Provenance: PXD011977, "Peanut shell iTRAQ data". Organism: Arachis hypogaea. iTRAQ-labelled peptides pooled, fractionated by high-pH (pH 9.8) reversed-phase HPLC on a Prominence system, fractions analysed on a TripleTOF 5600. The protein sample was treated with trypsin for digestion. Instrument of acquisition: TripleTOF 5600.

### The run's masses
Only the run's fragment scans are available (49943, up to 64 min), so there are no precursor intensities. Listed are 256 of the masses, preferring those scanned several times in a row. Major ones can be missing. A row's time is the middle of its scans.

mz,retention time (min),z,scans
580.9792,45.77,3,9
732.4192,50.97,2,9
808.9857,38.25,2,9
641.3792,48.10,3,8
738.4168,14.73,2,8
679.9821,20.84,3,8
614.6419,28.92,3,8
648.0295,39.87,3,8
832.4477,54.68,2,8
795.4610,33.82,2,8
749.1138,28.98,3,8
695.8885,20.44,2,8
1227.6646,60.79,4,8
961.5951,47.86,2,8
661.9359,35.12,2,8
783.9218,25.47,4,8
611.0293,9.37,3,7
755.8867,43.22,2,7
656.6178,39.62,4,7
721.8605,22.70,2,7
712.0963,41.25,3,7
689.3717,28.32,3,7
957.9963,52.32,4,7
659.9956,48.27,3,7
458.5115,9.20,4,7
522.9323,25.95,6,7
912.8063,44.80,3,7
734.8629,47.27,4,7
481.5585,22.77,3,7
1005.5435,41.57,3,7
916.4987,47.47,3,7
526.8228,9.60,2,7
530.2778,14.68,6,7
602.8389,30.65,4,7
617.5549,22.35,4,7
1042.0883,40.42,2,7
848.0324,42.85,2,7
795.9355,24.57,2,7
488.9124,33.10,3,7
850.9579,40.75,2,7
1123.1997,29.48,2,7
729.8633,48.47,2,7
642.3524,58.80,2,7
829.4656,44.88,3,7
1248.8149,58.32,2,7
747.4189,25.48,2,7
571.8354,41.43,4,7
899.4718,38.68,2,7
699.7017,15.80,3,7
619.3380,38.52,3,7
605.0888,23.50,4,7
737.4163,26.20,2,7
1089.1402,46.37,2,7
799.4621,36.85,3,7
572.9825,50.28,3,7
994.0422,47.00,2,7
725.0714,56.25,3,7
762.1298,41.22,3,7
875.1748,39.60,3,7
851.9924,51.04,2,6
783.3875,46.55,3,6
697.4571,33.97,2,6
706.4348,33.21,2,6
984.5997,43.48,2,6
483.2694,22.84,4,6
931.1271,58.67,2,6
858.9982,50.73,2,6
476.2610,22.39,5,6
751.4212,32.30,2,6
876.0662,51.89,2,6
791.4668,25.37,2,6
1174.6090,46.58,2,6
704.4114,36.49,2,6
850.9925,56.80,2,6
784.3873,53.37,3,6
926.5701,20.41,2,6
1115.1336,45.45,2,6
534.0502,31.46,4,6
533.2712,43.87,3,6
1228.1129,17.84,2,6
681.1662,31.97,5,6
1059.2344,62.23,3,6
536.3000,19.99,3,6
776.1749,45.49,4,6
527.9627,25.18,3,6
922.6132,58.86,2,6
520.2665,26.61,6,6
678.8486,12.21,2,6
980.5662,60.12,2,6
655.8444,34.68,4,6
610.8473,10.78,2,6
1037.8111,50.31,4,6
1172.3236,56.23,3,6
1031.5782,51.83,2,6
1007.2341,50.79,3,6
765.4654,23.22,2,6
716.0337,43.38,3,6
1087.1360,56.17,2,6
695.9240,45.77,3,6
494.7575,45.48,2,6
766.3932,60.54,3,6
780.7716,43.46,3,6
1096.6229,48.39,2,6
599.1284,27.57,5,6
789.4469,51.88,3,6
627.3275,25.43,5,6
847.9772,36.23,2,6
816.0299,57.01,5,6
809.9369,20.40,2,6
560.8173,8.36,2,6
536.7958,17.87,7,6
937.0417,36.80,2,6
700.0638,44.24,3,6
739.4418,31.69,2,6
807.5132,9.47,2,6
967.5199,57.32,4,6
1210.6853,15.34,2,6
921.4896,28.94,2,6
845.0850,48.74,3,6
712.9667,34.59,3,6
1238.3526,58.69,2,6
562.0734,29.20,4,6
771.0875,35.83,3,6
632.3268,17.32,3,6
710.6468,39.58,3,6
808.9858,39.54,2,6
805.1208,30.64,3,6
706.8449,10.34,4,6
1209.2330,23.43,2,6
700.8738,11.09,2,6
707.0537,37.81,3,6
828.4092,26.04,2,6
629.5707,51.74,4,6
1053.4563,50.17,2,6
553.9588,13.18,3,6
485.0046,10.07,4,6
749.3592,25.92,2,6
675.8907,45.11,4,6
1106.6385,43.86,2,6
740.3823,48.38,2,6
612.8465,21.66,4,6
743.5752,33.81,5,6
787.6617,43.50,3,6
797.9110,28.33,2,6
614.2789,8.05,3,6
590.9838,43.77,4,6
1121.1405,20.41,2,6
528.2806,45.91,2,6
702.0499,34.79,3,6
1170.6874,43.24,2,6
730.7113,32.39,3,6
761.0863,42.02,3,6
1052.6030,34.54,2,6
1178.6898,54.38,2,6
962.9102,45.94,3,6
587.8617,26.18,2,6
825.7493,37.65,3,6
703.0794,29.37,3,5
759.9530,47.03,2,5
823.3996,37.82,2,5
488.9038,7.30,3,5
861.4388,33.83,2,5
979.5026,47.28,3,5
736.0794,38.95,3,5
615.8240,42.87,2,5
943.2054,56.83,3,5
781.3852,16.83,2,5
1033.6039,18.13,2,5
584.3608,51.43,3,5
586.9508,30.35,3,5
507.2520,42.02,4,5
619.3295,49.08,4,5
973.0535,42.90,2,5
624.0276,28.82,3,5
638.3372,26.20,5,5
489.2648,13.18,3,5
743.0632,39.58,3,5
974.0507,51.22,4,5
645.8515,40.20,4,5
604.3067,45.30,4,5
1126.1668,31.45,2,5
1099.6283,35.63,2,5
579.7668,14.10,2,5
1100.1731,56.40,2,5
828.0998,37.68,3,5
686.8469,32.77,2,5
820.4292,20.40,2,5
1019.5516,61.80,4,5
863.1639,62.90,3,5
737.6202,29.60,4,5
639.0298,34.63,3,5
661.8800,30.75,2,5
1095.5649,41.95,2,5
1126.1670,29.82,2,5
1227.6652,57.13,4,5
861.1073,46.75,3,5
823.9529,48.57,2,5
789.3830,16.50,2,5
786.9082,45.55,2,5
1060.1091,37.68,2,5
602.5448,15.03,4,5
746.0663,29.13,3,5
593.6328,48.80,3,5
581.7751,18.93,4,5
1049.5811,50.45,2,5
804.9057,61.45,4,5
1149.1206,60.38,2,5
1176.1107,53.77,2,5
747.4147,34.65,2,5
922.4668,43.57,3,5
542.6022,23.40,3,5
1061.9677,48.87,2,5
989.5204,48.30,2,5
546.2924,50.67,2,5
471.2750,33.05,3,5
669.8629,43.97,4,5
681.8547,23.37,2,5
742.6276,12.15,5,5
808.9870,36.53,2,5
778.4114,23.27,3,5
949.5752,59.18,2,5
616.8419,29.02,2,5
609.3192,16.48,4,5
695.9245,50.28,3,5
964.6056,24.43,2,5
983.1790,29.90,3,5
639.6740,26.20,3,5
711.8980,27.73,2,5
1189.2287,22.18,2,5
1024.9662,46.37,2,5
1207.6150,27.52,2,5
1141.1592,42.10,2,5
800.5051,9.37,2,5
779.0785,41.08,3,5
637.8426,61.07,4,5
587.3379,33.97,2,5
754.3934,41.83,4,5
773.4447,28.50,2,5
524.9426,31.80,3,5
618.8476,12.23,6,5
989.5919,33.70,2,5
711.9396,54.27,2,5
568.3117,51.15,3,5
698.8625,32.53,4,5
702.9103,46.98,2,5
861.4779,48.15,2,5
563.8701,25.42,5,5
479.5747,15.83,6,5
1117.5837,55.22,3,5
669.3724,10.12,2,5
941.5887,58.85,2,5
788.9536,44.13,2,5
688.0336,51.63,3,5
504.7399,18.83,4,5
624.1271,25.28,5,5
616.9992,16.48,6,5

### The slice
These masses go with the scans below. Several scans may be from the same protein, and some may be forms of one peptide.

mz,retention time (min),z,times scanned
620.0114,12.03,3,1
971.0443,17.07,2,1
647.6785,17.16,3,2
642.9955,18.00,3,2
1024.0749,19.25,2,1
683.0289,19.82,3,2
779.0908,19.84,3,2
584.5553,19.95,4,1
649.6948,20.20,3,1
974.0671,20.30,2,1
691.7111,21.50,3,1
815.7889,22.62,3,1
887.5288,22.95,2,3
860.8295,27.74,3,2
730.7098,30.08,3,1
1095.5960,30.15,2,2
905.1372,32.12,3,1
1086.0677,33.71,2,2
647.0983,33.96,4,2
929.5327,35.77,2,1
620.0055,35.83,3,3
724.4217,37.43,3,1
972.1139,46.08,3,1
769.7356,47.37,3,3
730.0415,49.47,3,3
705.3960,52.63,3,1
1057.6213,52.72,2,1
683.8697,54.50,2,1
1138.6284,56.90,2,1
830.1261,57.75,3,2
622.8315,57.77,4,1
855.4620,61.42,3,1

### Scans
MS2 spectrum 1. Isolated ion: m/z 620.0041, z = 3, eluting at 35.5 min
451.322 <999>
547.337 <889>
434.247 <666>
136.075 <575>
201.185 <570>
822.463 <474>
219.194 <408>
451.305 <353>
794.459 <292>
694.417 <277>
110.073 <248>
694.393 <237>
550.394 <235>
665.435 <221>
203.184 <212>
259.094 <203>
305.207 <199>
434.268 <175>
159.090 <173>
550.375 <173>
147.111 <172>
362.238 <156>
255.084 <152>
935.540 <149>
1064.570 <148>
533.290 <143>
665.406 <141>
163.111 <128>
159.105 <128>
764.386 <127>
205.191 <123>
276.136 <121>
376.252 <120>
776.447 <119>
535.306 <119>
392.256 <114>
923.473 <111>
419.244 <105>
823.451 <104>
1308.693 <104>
Top candidate: (+304.21)-ELFQLEEDVK(+304.21), 0.99
Peak annotations:
b_1: 434.247
y_1: 451.322
b_2: 547.337
y_2: 550.394
y_3: 665.406
b_3: 694.417
y_4-18: 776.447
y_4: 794.459
b_4: 822.463
b_5: 935.540

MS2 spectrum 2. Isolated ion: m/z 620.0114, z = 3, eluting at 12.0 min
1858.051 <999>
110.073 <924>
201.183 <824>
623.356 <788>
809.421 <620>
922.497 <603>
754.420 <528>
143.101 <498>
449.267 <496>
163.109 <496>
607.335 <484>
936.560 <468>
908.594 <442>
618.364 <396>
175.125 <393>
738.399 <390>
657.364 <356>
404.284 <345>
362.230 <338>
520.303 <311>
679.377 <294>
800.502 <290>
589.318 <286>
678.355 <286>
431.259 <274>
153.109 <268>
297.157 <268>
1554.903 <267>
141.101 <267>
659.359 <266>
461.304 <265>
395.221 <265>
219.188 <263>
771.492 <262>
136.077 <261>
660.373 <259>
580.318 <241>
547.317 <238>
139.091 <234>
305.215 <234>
Top candidate: (+304.21)-VRPAAHLADATYIR, 0.90
Peak annotations:
immonium H: 110.073
immonium Y: 136.077
intact tag: 305.215
b_1: 404.284
b_9^2: 618.364
y_5: 623.356
y_7: 809.421
y_8: 922.497
b_6: 936.560

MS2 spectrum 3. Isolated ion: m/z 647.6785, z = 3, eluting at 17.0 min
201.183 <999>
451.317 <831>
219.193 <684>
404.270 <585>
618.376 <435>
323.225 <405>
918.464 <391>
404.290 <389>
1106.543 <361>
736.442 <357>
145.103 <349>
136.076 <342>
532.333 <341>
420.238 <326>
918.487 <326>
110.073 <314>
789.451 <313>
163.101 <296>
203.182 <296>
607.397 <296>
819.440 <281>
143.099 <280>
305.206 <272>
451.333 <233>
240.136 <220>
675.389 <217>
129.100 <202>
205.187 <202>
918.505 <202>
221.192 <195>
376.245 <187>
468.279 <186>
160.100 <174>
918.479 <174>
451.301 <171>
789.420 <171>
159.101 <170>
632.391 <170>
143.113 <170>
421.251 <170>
Top candidate: (+304.21)-VVDGNEMGVEGVK(+304.21), 0.99
Peak annotations:
y_1: 451.317
y_3: 607.397
b_3: 618.376
b_4: 675.389
y_4: 736.442
b_5: 789.451
b_6: 918.487
b_8: 1106.543

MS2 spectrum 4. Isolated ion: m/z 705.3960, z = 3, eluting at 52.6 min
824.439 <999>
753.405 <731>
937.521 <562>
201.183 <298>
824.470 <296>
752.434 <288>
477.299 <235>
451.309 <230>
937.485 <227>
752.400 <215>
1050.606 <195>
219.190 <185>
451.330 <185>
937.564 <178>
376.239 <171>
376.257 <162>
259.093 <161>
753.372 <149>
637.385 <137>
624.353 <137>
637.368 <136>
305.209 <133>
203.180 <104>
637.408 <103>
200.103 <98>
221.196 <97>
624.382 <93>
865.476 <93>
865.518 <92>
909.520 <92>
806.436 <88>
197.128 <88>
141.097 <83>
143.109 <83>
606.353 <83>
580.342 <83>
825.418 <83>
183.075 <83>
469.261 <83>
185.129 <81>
Top candidate: (+304.21)-ATFEALIAQLDGEK(+304.21), 0.99
Peak annotations:
int(AL): 185.129
int(AQ): 200.103
intact tag: 305.209
b_1: 376.257
y_1: 451.309
b_2: 477.299
y_8-18^2: 580.342
b_3-18: 606.353
b_3: 624.353
y_9-17^2: 637.368
y_3: 637.385
y_4: 752.400
b_4: 753.405
b_5-18: 806.436
b_5: 824.439
y_5: 865.476
b_6: 937.521
b_7: 1050.606

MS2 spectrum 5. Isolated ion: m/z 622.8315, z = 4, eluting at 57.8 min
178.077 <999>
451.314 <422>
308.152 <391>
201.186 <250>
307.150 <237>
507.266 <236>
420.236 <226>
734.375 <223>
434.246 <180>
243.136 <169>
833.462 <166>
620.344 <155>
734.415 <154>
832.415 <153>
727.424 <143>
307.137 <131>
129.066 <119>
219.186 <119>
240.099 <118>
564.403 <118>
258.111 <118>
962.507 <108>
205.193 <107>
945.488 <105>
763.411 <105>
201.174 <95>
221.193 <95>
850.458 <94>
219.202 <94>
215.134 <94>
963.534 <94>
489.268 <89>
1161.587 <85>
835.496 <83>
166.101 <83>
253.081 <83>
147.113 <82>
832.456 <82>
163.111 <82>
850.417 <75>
Top candidate: (+304.21)-DSINVEQAFLTMAAEIK(+304.21), 0.99
Peak annotations:
b_1: 420.236
y_1: 451.314
b_2-18: 489.268
b_2: 507.266
y_2: 564.403
b_3: 620.344
b_5: 833.462
y_5: 835.496
b_6-17: 945.488
b_6: 962.507
b_8: 1161.587

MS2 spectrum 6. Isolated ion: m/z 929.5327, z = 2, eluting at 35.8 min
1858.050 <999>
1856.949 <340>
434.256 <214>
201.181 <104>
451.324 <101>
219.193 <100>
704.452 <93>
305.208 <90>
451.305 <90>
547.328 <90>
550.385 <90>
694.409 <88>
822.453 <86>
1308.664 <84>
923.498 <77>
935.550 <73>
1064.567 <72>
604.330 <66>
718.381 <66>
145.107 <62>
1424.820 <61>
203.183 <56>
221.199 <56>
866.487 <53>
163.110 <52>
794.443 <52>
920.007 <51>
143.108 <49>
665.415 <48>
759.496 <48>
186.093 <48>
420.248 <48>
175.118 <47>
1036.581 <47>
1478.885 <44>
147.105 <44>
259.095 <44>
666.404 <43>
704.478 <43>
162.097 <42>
Same neutral mass as scan 1, at another charge and at about the same time. Shared peaks include that scan's b_1, b_3, b_5, y_1, y_2 and y_3.
Top candidate: (+304.21)-ELFQLEEDVK(+304.21), 0.99
Peak annotations:
b_1: 434.256
y_1: 451.324
y_2: 550.385
y_3: 665.415
a_3: 666.404
b_3: 694.409
y_5: 923.498
b_5: 935.550
y_6: 1036.581
b_8: 1308.664
parent: 1858.050

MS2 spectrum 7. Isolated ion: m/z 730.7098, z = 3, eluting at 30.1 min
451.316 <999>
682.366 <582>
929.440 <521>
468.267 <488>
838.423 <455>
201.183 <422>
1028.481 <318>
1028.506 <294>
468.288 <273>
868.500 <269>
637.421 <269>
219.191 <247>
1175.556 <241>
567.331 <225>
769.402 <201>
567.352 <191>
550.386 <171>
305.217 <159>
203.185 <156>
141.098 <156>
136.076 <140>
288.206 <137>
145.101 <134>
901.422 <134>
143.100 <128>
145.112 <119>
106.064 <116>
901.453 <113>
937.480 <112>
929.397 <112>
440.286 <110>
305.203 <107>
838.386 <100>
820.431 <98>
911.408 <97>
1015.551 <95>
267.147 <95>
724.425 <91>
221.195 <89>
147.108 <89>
Top candidate: (+304.21)-YVDSC(+57.02)VFFGSSSVK(+304.21), 0.99
Peak annotations:
immonium Y: 136.076
a_1: 440.286
y_1: 451.316
b_1: 468.267
y_2: 550.386
b_2: 567.352
y_3: 637.421
b_3: 682.366
b_4: 769.402
y_6: 868.500
b_5-18: 911.408
b_5: 929.440
b_6: 1028.506
b_7: 1175.556

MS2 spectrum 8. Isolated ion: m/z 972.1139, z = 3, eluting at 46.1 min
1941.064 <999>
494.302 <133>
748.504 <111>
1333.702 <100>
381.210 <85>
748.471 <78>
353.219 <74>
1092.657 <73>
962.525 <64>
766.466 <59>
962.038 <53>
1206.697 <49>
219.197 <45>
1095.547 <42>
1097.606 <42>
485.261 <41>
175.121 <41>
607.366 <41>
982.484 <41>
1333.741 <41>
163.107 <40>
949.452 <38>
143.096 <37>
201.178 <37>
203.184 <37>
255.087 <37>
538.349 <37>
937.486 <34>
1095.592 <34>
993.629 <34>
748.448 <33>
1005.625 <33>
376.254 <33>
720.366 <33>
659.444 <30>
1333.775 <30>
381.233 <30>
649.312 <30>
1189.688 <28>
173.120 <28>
Top candidate: (+304.21)-TANFDELMAAAAAEGGENGDVEENNA, 0.60
Peak annotations:
b_6: 982.484
b_7: 1095.547

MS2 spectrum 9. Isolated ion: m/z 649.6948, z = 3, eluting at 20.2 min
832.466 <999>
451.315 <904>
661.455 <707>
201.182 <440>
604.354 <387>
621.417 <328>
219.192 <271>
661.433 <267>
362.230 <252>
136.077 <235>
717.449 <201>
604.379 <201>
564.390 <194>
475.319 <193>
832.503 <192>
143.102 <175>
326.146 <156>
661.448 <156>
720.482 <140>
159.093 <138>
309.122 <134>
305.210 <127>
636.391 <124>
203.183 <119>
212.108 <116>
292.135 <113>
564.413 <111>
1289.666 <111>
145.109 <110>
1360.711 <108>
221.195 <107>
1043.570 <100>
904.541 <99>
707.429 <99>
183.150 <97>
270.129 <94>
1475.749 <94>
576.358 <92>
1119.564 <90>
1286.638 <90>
Top candidate: (+304.21)-GLEIDPNNEPLK(+304.21), 0.99
Peak annotations:
intact tag: 305.210
int(PNN): 326.146
b_1: 362.230
y_1: 451.315
b_2: 475.319
y_2: 564.413
a_3: 576.358
b_3: 604.354
y_3: 661.455
b_4: 717.449
b_5: 832.466
y_5: 904.541
b_7: 1043.570
b_9: 1286.638

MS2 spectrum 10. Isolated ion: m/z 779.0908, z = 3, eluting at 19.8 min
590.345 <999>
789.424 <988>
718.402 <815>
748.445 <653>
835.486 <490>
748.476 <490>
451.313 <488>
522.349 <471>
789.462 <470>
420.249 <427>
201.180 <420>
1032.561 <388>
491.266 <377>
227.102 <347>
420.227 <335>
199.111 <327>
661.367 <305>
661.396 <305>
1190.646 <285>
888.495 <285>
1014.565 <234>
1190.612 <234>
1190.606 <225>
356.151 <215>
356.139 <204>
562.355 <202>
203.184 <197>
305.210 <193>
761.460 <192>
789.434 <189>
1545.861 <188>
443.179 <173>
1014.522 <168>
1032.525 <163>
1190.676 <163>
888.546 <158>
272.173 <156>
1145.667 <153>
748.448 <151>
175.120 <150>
Top candidate: (+304.21)-DAVAGAVSGLPEESPEAK(+304.21), 0.99
Peak annotations:
intact tag: 305.210
int(PEES): 443.179
y_1: 451.313
y_2: 522.349
a_3: 562.355
b_3: 590.345
b_5: 718.402
y_4: 748.448
b_6: 789.434
y_5: 835.486
b_7: 888.495
b_9-18: 1014.565
b_9: 1032.561
b_10: 1145.667
y_8: 1190.612

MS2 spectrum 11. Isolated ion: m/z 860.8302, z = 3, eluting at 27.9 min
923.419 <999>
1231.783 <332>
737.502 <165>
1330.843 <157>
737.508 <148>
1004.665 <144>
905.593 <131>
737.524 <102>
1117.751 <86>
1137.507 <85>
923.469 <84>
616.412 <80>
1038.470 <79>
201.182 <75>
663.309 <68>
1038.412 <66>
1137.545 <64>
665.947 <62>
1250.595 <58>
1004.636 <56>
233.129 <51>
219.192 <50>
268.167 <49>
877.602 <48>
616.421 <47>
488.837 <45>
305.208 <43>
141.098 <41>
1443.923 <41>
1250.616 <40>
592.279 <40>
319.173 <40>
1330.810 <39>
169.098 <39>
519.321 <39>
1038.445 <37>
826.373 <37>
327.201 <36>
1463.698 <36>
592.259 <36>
Top candidate: (+304.21)-K(+304.21)PAVINVIVDPYAGSESGR, 0.99
Peak annotations:
int(PA): 169.098
y_3: 319.173
int(VIN): 327.201
y_6: 592.259
b_6^2: 616.412
y_7: 663.309
b_7^2: 665.947
b_1: 737.508
y_8: 826.373
a_3: 877.602
b_3: 905.593
y_9: 923.419
b_4: 1004.665
y_10: 1038.445
b_5: 1117.751
y_11: 1137.507
b_6: 1231.783
y_12: 1250.595
b_7: 1330.843
b_8: 1443.923
y_14: 1463.698

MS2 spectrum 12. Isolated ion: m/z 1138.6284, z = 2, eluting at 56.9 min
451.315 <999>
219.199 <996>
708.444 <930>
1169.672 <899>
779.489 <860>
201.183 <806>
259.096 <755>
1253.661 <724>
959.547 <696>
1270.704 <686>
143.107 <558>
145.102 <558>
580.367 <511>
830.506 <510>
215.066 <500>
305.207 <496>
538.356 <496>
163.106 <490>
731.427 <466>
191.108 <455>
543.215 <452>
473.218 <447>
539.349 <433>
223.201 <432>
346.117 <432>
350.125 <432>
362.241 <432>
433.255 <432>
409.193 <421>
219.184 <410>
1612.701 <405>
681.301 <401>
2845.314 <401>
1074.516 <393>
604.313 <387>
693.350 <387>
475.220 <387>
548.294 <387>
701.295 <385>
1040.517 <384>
Top candidate: (+304.21)-GAQAVVEYMTELVEK(+304.21) picked at isotope +1, 0.99
Peak annotations:
b_1: 362.241
y_1: 451.315
int(MTEL): 475.220
y_2: 580.367
b_5: 731.427
b_6: 830.506
b_7: 959.547
b_9: 1253.661

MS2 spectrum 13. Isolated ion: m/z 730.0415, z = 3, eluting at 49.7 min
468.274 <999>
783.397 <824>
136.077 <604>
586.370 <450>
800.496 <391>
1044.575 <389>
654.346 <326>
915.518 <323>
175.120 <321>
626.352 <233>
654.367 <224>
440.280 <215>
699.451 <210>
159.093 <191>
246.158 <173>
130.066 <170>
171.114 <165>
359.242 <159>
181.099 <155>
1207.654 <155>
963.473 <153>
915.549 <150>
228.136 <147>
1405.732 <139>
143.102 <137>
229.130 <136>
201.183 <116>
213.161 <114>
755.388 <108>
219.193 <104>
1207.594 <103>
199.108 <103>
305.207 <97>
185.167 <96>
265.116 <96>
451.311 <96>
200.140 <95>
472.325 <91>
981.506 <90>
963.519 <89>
Top candidate: (+304.21)-YWEPTYEDTLNLIAR, 0.99
Peak annotations:
immonium Y: 136.077
immonium W: 159.093
int(PT-28): 171.114
y_1: 175.120
int(PT-18): 181.099
int(PT): 199.108
int(LN-28): 200.140
int(LN): 228.136
y_2-17: 229.130
y_2: 246.158
int(TY): 265.116
y_3: 359.242
a_1: 440.280
b_1: 468.274
y_4: 472.325
y_5: 586.370
a_2: 626.352
b_2: 654.346
y_6: 699.451
a_3: 755.388
b_3: 783.397
y_7: 800.496
y_8: 915.518
b_5-18: 963.473
b_5: 981.506
y_9: 1044.575
y_10: 1207.654
y_12: 1405.732

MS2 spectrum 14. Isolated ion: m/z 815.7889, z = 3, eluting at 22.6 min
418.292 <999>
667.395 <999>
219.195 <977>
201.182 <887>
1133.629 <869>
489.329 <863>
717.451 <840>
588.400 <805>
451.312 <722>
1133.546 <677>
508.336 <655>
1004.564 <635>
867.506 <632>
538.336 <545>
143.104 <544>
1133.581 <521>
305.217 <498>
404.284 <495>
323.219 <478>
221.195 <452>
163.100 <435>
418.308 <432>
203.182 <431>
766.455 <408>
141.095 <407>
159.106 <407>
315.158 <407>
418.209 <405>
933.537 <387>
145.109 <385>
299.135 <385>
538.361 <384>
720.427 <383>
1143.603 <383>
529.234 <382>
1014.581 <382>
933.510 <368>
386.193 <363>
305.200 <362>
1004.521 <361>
Top candidate: (+304.21)-IAVESEAEPSNFTVESK(+304.21), 0.99
Peak annotations:
int(PSN): 299.135
b_1: 418.292
y_1: 451.312
b_2: 489.329
y_2: 538.361
b_3: 588.400
y_3: 667.395
b_4: 717.451
y_4: 766.455
y_5: 867.506
b_6: 933.510
b_7: 1004.564
y_6: 1014.581
b_8: 1133.581

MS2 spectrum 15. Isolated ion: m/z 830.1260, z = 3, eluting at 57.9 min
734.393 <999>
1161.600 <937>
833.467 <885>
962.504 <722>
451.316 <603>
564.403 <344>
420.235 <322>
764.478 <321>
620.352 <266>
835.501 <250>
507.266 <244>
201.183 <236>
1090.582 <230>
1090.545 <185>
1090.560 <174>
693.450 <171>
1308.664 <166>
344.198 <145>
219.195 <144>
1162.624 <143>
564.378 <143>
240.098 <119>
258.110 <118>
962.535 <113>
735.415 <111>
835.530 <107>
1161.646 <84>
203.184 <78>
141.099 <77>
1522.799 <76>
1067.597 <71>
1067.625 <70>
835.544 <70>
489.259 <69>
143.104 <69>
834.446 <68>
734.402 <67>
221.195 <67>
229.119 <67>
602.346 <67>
The same neutral mass as scan 5, in a different charge state and at about the same time. Shared peaks include scan 5's b_1, b_2, b_3, b_5, b_6, b_8, y_1 and y_2.
Top candidate: (+304.21)-DSINVEQAFLTMAAEIK(+304.21), 0.99
Peak annotations:
int(VE): 229.119
b_1: 420.235
y_1: 451.316
b_2-18: 489.259
b_2: 507.266
y_2: 564.403
b_3-18: 602.346
b_3: 620.352
y_3: 693.450
b_4: 734.402
y_4: 764.478
b_5: 833.467
y_5: 835.530
b_6: 962.504
y_7: 1067.597
b_7: 1090.560
b_8: 1161.600
b_9: 1308.664
b_11: 1522.799

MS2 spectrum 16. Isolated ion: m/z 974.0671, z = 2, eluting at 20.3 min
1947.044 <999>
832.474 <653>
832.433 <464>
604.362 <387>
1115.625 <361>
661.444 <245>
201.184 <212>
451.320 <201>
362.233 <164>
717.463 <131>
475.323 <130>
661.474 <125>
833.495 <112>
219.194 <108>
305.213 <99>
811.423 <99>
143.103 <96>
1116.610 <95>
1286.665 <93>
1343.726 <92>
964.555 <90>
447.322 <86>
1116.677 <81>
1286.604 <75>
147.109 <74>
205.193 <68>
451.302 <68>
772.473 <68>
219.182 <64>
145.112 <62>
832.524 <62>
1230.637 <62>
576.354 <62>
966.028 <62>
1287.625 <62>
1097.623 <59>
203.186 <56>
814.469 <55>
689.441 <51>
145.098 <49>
Same neutral mass as scan 9, in a different charge state and at about the same time. Shared peaks include scan 9's b_1, b_2, b_3, b_5, b_9, y_1 and y_3.
Top candidate: (+304.21)-GLEIDPNNEPLK(+304.21), 0.99
Peak annotations:
intact tag: 305.213
b_1: 362.233
a_2: 447.322
y_1: 451.320
b_2: 475.323
b_3: 604.362
y_3: 661.444
y_4-18: 772.473
b_5-18: 814.469
b_5: 832.474
y_7-18: 1097.623
y_7: 1115.625
b_9: 1286.665
y_9: 1343.726

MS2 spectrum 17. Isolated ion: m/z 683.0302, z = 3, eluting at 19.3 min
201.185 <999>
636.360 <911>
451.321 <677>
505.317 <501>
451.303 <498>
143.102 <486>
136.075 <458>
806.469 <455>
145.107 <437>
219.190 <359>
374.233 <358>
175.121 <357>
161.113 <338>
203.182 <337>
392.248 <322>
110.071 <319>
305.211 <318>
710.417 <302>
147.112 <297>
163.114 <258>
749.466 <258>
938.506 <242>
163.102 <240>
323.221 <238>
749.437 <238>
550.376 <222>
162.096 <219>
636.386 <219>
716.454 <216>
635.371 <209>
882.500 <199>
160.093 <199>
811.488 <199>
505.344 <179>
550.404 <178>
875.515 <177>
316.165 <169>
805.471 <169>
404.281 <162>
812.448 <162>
Top candidate: (+304.21)-SIMLGC(+57.02)AQATC(+57.02)VK(+304.21), 0.99
Peak annotations:
intact tag: 305.211
b_1: 392.248
y_1: 451.321
y_2: 550.376
b_3: 636.360
y_3: 710.417
b_4: 749.466
b_5: 806.469
y_5: 882.500

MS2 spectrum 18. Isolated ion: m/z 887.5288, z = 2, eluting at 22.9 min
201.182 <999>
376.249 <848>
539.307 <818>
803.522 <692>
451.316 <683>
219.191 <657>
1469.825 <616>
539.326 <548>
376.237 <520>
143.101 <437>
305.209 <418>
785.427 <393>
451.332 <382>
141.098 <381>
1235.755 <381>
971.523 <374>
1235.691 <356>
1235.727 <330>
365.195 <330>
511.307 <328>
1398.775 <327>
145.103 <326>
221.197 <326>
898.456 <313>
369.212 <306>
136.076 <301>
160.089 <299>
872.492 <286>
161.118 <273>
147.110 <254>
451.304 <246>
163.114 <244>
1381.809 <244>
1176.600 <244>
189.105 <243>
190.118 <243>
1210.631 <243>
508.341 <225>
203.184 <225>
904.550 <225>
Top candidate: (+304.21)-AYPSFTPAAIK(+304.21), 0.99
Peak annotations:
immonium Y: 136.076
intact tag: 305.209
b_1: 376.249
y_1: 451.316
a_2: 511.307
b_2: 539.307
y_5: 803.522
b_6: 971.523
b_9: 1210.631
y_9: 1235.727
y_10: 1398.775

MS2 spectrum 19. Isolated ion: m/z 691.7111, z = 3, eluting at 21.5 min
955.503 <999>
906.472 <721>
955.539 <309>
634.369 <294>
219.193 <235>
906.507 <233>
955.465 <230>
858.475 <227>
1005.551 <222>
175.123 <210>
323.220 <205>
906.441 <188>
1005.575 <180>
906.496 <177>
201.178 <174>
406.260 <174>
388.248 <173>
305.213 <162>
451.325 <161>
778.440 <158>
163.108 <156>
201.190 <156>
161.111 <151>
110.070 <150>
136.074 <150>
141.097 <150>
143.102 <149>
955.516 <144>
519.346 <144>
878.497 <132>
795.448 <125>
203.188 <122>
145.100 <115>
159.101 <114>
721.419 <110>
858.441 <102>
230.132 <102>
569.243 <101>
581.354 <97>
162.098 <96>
Top candidate: (+304.21)-TLN(+0.98)SGQVIPGYGHGVLR, 0.95
Peak annotations:
immonium H: 110.070
immonium Y: 136.074
intact tag: 305.213
b_1: 406.260
b_2: 519.346
int(PGYGHG): 569.243
y_5: 581.354
b_3: 634.369
b_5: 778.440
y_8: 858.441
b_6: 906.472
y_9: 955.516
b_7: 1005.551

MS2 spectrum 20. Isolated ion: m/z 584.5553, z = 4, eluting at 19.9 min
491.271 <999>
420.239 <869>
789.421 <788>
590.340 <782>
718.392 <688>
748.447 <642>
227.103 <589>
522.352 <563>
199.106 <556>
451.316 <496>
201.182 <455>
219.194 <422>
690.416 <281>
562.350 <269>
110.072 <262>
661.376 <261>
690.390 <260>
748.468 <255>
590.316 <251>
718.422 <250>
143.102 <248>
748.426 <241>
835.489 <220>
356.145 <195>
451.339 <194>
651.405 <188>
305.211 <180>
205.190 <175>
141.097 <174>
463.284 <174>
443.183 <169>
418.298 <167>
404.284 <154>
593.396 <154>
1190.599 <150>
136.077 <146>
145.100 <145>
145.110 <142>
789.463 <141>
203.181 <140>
Same neutral mass as scan 10, in a different charge state and at about the same time. The peaks in common include that scan's b_3, b_5, b_6, y_1, y_2, y_4, y_5 and y_8.
Top candidate: (+304.21)-DAVAGAVSGLPEESPEAK(+304.21), 0.99
Peak annotations:
int(PE-28): 199.106
int(PE): 227.103
intact tag: 305.211
int(PEE): 356.145
b_1: 420.239
y_1: 451.316
a_2: 463.284
b_2: 491.271
y_2: 522.352
a_3: 562.350
b_3: 590.340
y_3: 651.405
b_4: 661.376
b_5: 718.392
y_4: 748.447
b_6: 789.421
y_5: 835.489
y_8: 1190.599

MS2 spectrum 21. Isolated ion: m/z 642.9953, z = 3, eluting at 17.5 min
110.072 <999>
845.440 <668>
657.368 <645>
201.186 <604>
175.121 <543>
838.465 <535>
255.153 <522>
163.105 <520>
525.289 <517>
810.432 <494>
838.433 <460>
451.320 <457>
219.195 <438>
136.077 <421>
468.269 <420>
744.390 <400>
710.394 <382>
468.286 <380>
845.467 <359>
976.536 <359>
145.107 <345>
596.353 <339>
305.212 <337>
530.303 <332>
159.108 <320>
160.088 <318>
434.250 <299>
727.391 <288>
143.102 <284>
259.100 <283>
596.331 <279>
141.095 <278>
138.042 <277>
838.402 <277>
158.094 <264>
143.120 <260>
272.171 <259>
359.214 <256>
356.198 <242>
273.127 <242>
Top candidate: (+304.21)-YGANQLMTSGGAVTPR, 0.99
Peak annotations:
immonium Y: 136.077
y_1-17: 158.094
y_1: 175.121
y_2: 272.171
intact tag: 305.212
y_3-17: 356.198
b_1: 468.269
b_2: 525.289
b_3: 596.331
y_7: 657.368
y_8: 744.390
a_5: 810.432
b_5: 838.433
y_9: 845.440

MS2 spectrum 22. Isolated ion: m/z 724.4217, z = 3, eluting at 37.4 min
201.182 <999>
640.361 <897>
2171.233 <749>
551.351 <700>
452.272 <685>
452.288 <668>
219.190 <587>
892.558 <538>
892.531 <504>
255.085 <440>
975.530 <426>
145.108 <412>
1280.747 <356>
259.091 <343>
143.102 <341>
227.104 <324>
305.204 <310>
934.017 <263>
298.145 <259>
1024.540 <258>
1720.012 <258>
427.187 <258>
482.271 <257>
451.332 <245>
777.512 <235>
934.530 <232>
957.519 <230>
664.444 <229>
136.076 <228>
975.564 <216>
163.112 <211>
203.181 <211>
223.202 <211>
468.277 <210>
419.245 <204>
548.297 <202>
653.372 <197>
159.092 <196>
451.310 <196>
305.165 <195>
Top candidate: (+304.21)-FVILDVRPEAEFK(+304.21), 0.99
Peak annotations:
y_1: 451.310
b_1: 452.288
int(VRPE): 482.271
b_2: 551.351
y_8^2: 640.361
b_3: 664.444
b_4: 777.512
b_5: 892.531
y_12: 1720.012

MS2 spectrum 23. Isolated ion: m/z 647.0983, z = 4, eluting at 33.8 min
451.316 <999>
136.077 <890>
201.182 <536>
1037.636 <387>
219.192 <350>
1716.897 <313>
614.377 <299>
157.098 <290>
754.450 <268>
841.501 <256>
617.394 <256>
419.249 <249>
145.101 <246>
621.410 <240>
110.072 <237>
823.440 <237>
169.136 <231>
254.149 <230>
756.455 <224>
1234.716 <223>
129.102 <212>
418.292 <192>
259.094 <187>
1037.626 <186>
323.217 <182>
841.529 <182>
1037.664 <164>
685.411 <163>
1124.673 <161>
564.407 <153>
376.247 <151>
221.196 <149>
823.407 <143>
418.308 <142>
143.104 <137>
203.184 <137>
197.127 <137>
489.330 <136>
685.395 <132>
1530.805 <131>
Top candidate: (+304.21)-LGAAHLGLSQYDDAIAAYK(+304.21), 0.99
Peak annotations:
immonium H: 110.072
immonium Y: 136.077
b_1: 418.292
y_1: 451.316
y_2: 614.377
b_4: 617.394
y_3: 685.411
b_5: 754.450
y_4: 756.455
b_13^2: 823.440
b_8: 1037.636
b_9: 1124.673
b_10-18: 1234.716
b_12: 1530.805
b_14: 1716.897

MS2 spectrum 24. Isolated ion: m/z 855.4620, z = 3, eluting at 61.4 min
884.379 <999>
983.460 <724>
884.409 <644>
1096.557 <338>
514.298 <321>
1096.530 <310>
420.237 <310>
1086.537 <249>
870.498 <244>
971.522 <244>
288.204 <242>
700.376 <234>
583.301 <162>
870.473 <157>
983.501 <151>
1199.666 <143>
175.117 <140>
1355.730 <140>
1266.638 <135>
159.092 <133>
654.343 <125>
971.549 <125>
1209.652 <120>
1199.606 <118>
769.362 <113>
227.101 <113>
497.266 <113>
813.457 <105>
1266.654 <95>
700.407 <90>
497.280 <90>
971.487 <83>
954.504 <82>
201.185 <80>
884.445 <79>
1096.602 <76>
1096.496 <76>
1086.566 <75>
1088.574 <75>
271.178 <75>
Top candidate: (+304.21)-DYADDVIIGVLDTGIWPELR, 0.99
Peak annotations:
immonium W: 159.092
y_1: 175.117
int(PE): 227.101
y_2-17: 271.178
y_2: 288.204
b_1: 420.237
y_4-17: 497.266
y_4: 514.298
b_2: 583.301
b_3: 654.343
y_5: 700.376
b_4: 769.362
y_6: 813.457
y_7: 870.473
b_5: 884.379
y_8-17: 954.504
y_8: 971.522
b_6: 983.460
y_9: 1086.566
b_7: 1096.557
b_8: 1209.652
b_9: 1266.654
y_12: 1355.730

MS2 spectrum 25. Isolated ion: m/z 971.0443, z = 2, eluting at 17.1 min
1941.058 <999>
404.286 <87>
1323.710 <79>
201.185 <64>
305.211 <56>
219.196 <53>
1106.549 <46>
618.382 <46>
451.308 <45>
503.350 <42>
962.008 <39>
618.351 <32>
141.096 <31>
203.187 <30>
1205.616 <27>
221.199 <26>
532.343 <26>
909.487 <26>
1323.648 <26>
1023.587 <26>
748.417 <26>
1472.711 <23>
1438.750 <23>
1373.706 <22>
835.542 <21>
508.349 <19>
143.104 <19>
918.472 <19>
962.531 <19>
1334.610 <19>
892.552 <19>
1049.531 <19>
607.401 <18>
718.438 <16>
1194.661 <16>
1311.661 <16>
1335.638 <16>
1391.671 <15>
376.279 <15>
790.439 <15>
Same neutral mass as scan 3, in a different charge state and at about the same time. Shared peaks include that scan's b_3, b_6, b_8 and y_3.
Top candidate: (+304.21)-VVDGNEMGVEGVK(+304.21), 0.99
Peak annotations:
intact tag: 305.211
a_1: 376.279
b_1: 404.286
b_2: 503.350
y_3: 607.401
b_3: 618.382
y_4-18: 718.438
y_6: 892.552
b_6: 918.472
parent-18^2: 962.008
parent-17^2: 962.531
y_7: 1023.587
b_7: 1049.531
b_8: 1106.549
b_9: 1205.616
y_10: 1323.710
b_11: 1391.671
b_12-18: 1472.711
parent: 1941.058

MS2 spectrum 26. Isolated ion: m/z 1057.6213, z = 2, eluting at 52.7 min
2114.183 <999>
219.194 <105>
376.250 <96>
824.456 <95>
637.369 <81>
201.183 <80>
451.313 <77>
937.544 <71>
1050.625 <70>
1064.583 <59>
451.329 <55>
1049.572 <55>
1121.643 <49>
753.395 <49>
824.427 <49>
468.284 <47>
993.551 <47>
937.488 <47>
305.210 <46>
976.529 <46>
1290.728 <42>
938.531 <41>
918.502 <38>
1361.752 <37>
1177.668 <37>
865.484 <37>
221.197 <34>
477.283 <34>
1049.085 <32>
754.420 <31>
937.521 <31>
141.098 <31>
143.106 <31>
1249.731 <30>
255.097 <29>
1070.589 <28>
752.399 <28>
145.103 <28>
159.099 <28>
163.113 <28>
Same neutral mass as scan 4, at another charge and at about the same time. Shared peaks include scan 4's b_1, b_4, b_5, b_6, b_7, y_1, y_4 and y_5.
Top candidate: (+304.21)-ATFEALIAQLDGEK(+304.21), 0.99
Peak annotations:
intact tag: 305.210
b_1: 376.250
y_1: 451.313
y_9-17^2: 637.369
y_4: 752.399
b_4: 753.395
b_5: 824.456
y_5: 865.484
b_6: 937.521
y_6-17: 976.529
y_6: 993.551
parent-17^2: 1049.085
b_7: 1050.625
y_7: 1064.583
b_8: 1121.643
y_8: 1177.668
b_9: 1249.731
y_9: 1290.728
parent: 2114.183

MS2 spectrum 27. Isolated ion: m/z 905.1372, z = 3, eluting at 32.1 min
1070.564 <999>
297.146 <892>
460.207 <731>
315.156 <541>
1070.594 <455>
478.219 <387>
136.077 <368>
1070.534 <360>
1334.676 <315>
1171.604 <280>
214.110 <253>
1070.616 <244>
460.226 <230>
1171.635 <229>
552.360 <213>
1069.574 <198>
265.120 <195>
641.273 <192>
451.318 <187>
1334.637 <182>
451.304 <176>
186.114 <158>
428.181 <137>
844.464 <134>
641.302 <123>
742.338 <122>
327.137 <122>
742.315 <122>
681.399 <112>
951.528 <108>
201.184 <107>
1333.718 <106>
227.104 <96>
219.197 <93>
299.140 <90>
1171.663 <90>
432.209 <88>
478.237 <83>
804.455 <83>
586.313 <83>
Top candidate: (+304.21)-GSILEFPDQQALAEDDDNK(+304.21), 0.60; or (+304.21)-HTHIM(+15.99)SSQDEPPLEPRSK(+304.21), 0.05
Different peptides fit this precursor.
Peak annotations for the first candidate:
y_1: 451.318
b_6: 951.528

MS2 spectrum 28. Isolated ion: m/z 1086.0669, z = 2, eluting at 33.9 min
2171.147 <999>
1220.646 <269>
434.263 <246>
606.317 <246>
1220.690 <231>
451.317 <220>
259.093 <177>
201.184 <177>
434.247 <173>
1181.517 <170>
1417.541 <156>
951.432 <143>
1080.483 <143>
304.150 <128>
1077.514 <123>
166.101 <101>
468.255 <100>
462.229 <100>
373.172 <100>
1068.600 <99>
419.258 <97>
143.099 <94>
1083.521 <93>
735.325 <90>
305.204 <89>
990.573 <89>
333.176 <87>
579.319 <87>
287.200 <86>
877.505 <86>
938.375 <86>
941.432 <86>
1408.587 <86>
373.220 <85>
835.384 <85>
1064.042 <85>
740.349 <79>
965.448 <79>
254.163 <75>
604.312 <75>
Top candidate: (+304.21)-EGDETDETLNAIVFTGR, 0.90
Peak annotations:
b_1: 434.263
y_5: 579.319
b_3: 606.317
y_8: 877.505
b_6: 951.432
y_9: 990.573
parent-17^2: 1077.514
b_7: 1080.483
b_8: 1181.517
y_11: 1220.646

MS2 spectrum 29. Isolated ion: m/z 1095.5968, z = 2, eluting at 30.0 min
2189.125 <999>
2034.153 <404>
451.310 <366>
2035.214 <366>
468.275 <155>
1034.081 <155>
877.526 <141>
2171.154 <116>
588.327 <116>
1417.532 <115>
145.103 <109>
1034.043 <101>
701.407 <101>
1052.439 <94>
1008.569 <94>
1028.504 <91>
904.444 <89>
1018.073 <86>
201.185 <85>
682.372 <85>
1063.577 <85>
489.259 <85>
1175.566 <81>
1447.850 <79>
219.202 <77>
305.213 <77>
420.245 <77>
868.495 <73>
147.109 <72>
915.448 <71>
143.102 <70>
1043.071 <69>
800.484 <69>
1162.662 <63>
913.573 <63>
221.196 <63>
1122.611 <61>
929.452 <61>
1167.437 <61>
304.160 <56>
Same neutral mass as scan 7, at another charge and at about the same time. Recurring here: scan 7's b_1, b_3, b_5, b_6, b_7, y_1 and y_6.
Top candidate: (+304.21)-YVDSC(+57.02)VFFGSSSVK(+304.21), 0.99
Peak annotations:
intact tag: 305.213
y_1: 451.310
b_1: 468.275
b_3: 682.372
y_6: 868.495
b_5: 929.452
b_6: 1028.504
y_8: 1162.662
b_7: 1175.566

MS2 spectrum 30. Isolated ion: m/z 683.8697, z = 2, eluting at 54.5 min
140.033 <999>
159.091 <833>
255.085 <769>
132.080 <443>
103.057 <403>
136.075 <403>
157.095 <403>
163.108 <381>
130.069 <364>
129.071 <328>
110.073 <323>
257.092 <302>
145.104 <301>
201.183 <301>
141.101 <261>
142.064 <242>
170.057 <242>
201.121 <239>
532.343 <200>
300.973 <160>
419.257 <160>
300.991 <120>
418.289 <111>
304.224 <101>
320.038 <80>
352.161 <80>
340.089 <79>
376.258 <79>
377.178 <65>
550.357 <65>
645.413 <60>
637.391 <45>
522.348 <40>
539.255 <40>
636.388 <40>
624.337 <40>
Top candidate: unidentified

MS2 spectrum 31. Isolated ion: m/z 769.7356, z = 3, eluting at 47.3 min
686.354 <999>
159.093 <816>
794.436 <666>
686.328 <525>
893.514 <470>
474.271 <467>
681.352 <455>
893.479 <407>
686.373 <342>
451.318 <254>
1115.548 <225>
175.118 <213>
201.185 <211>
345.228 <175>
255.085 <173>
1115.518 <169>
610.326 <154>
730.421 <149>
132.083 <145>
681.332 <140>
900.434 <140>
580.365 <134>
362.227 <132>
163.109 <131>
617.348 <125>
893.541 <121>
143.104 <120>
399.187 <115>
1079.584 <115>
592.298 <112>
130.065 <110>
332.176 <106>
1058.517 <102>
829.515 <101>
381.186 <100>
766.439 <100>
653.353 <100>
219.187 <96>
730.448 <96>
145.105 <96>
Top candidate: (+304.21)-GM(+15.99)TALVWLGSAVDPDEGIR, 0.99
Peak annotations:
immonium W: 159.093
y_1: 175.118
y_3: 345.228
y_4: 474.271
b_3-18: 592.298
b_3: 610.326
b_4: 681.352
y_6: 686.354
b_5: 794.436
b_6-64: 829.515
b_6: 893.514
y_8: 900.434
y_10: 1058.517
b_7: 1079.584
y_11: 1115.518

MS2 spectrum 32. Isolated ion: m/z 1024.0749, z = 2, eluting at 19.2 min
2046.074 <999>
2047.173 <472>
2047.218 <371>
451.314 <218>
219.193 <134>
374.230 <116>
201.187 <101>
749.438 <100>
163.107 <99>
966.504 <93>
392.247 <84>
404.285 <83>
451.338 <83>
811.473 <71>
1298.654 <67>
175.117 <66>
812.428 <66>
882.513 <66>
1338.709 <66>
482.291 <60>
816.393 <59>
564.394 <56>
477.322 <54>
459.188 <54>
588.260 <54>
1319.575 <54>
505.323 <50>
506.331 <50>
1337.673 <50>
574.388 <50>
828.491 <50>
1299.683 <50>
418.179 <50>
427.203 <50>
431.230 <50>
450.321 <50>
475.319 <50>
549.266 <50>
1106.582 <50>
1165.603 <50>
Same neutral mass as scan 17, in a different charge state and at about the same time. Shared peaks include that scan's b_1, y_1 and y_5.
Top candidate: (+304.21)-SIMLGC(+57.02)AQATC(+57.02)VK(+304.21), 0.99
Peak annotations:
b_1: 392.247
y_1: 451.314
b_2: 505.323
b_4: 749.438
y_4: 811.473
y_5: 882.513
b_6: 966.504
b_8: 1165.603
y_9: 1298.654
b_10: 1337.673

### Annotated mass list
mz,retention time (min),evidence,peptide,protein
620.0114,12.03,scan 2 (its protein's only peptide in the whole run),(+304.21)-VRPAAHLADATYIR,Tyrosinase copper-binding domain-containing protein (A0A444WYG1) (rests on one peptide)
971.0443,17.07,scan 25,(+304.21)-VVDGNEMGVEGVK(+304.21),Carbohydrate-binding-like fold protein (A0A445CMQ2)
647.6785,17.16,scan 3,(+304.21)-VVDGNEMGVEGVK(+304.21),Carbohydrate-binding-like fold protein (A0A445CMQ2)
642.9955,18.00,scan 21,(+304.21)-YGANQLMTSGGAVTPR,SCP domain-containing protein (A0A445APP9)
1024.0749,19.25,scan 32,(+304.21)-SIMLGC(+57.02)AQATC(+57.02)VK(+304.21),SCP domain-containing protein (A0A445APP9)
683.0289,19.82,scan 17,(+304.21)-SIMLGC(+57.02)AQATC(+57.02)VK(+304.21),SCP domain-containing protein (A0A445APP9)
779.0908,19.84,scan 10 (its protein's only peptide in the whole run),(+304.21)-DAVAGAVSGLPEESPEAK(+304.21),ubiquitinyl hydrolase 1 (A0A444YX62) (rests on one peptide)
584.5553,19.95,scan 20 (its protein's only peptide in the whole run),(+304.21)-DAVAGAVSGLPEESPEAK(+304.21),ubiquitinyl hydrolase 1 (A0A444YX62) (rests on one peptide)
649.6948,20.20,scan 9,(+304.21)-GLEIDPNNEPLK(+304.21),STI1 domain-containing protein (A0A444Z8W1)
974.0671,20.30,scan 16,(+304.21)-GLEIDPNNEPLK(+304.21),STI1 domain-containing protein (A0A444Z8W1)
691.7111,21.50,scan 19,(+304.21)-TLN(+0.98)SGQVIPGYGHGVLR,Citrate synthase (A0A444Y174)
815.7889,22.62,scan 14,(+304.21)-IAVESEAEPSNFTVESK(+304.21),Proton pump-interactor (A0A445B0V3)
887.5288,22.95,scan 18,(+304.21)-AYPSFTPAAIK(+304.21),Subtilisin-like protease SBT1.4 (A0A444XH30)
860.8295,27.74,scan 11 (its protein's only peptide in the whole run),(+304.21)-K(+304.21)PAVINVIVDPYAGSESGR,2-hydroxyacyl-CoA lyase (A0A444YYV3) (rests on one peptide)
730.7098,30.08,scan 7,(+304.21)-YVDSC(+57.02)VFFGSSSVK(+304.21),Carbohydrate-binding-like fold protein (A0A445CMQ2)
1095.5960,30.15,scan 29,(+304.21)-YVDSC(+57.02)VFFGSSSVK(+304.21),Carbohydrate-binding-like fold protein (A0A445CMQ2)
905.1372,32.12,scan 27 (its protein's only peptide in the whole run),(+304.21)-GSILEFPDQQALAEDDDNK(+304.21) (uncertain),"Myb-like domain-containing protein (A0A445DSK6), if the peptide is right (rests on one peptide)"
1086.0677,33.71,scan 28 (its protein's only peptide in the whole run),(+304.21)-EGDETDETLNAIVFTGR,PWWP domain-containing protein (A0A444YZ68) (rests on one peptide)
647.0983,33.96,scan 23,(+304.21)-LGAAHLGLSQYDDAIAAYK(+304.21),STI1 domain-containing protein (A0A444Z8W1)
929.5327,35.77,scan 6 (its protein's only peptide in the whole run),(+304.21)-ELFQLEEDVK(+304.21),LIMR family protein (A0A445EAP2) (rests on one peptide)
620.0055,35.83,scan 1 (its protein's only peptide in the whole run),(+304.21)-ELFQLEEDVK(+304.21),LIMR family protein (A0A445EAP2) (rests on one peptide)
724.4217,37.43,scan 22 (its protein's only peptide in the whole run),(+304.21)-FVILDVRPEAEFK(+304.21),Rhodanese domain-containing protein (A0A445CB69) (rests on one peptide)
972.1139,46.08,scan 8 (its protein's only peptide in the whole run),(+304.21)-TANFDELMAAAAAEGGENGDVEENNA (uncertain),"DNA/RNA-binding protein Alba-like domain-containing protein (A0A444XC06), if the peptide is right (rests on one peptide)"
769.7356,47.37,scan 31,(+304.21)-GM(+15.99)TALVWLGSAVDPDEGIR,Citrate synthase (A0A444Y174)
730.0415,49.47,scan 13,(+304.21)-YWEPTYEDTLNLIAR,Citrate synthase (A0A444Y174)
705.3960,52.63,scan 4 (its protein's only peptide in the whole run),(+304.21)-ATFEALIAQLDGEK(+304.21),AAA+ ATPase domain-containing protein (A0A445CGP0) (rests on one peptide)
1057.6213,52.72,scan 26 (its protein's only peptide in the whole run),(+304.21)-ATFEALIAQLDGEK(+304.21),AAA+ ATPase domain-containing protein (A0A445CGP0) (rests on one peptide)
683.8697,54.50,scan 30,unknown,-
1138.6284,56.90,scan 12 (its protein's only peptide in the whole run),(+304.21)-GAQAVVEYMTELVEK(+304.21) picked at isotope +1,Disease resistance R13L4/SHOC-2-like LRR domain-containing protein (A0A444WV47) (rests on one peptide)
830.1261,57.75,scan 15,(+304.21)-DSINVEQAFLTMAAEIK(+304.21),a variant or close relative of Uncharacterized protein (A0A445ERW6)
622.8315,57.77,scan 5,(+304.21)-DSINVEQAFLTMAAEIK(+304.21),a variant or close relative of Uncharacterized protein (A0A445ERW6)
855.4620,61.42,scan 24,(+304.21)-DYADDVIIGVLDTGIWPELR,Subtilisin-like protease SBT1.4 (A0A444XH30)

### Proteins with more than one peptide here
- Scans 3, 7, 25 and 29: 2 peptides of Carbohydrate-binding-like fold protein (Ahy_A06g027131, A0A445CMQ2). These scans cover residues 333-345 and 657-670 of its 1262 residues.
- Scans 9, 16 and 23: 2 peptides of STI1 domain-containing protein (Ahy_B05g079063, A0A444Z8W1). These scans cover residues 76-94 and 96-107 of its 584 residues.
- Scans 13, 19 and 31: 3 peptides of Citrate synthase (Ahy_B08g090967, A0A444Y174). These scans cover residues 81-99, 201-215 and 342-358 of its 470 residues.
- Scans 17, 21 and 32: 2 peptides of SCP domain-containing protein (Ahy_B01g052515, A0A445APP9). These scans cover residues 90-105 and 142-154 of its 176 residues.
- Scans 18 and 24: 2 peptides of Subtilisin-like protease SBT1.4 (Ahy_B09g095895, A0A444XH30). These scans cover residues 138-157 and 568-578 of its 783 residues.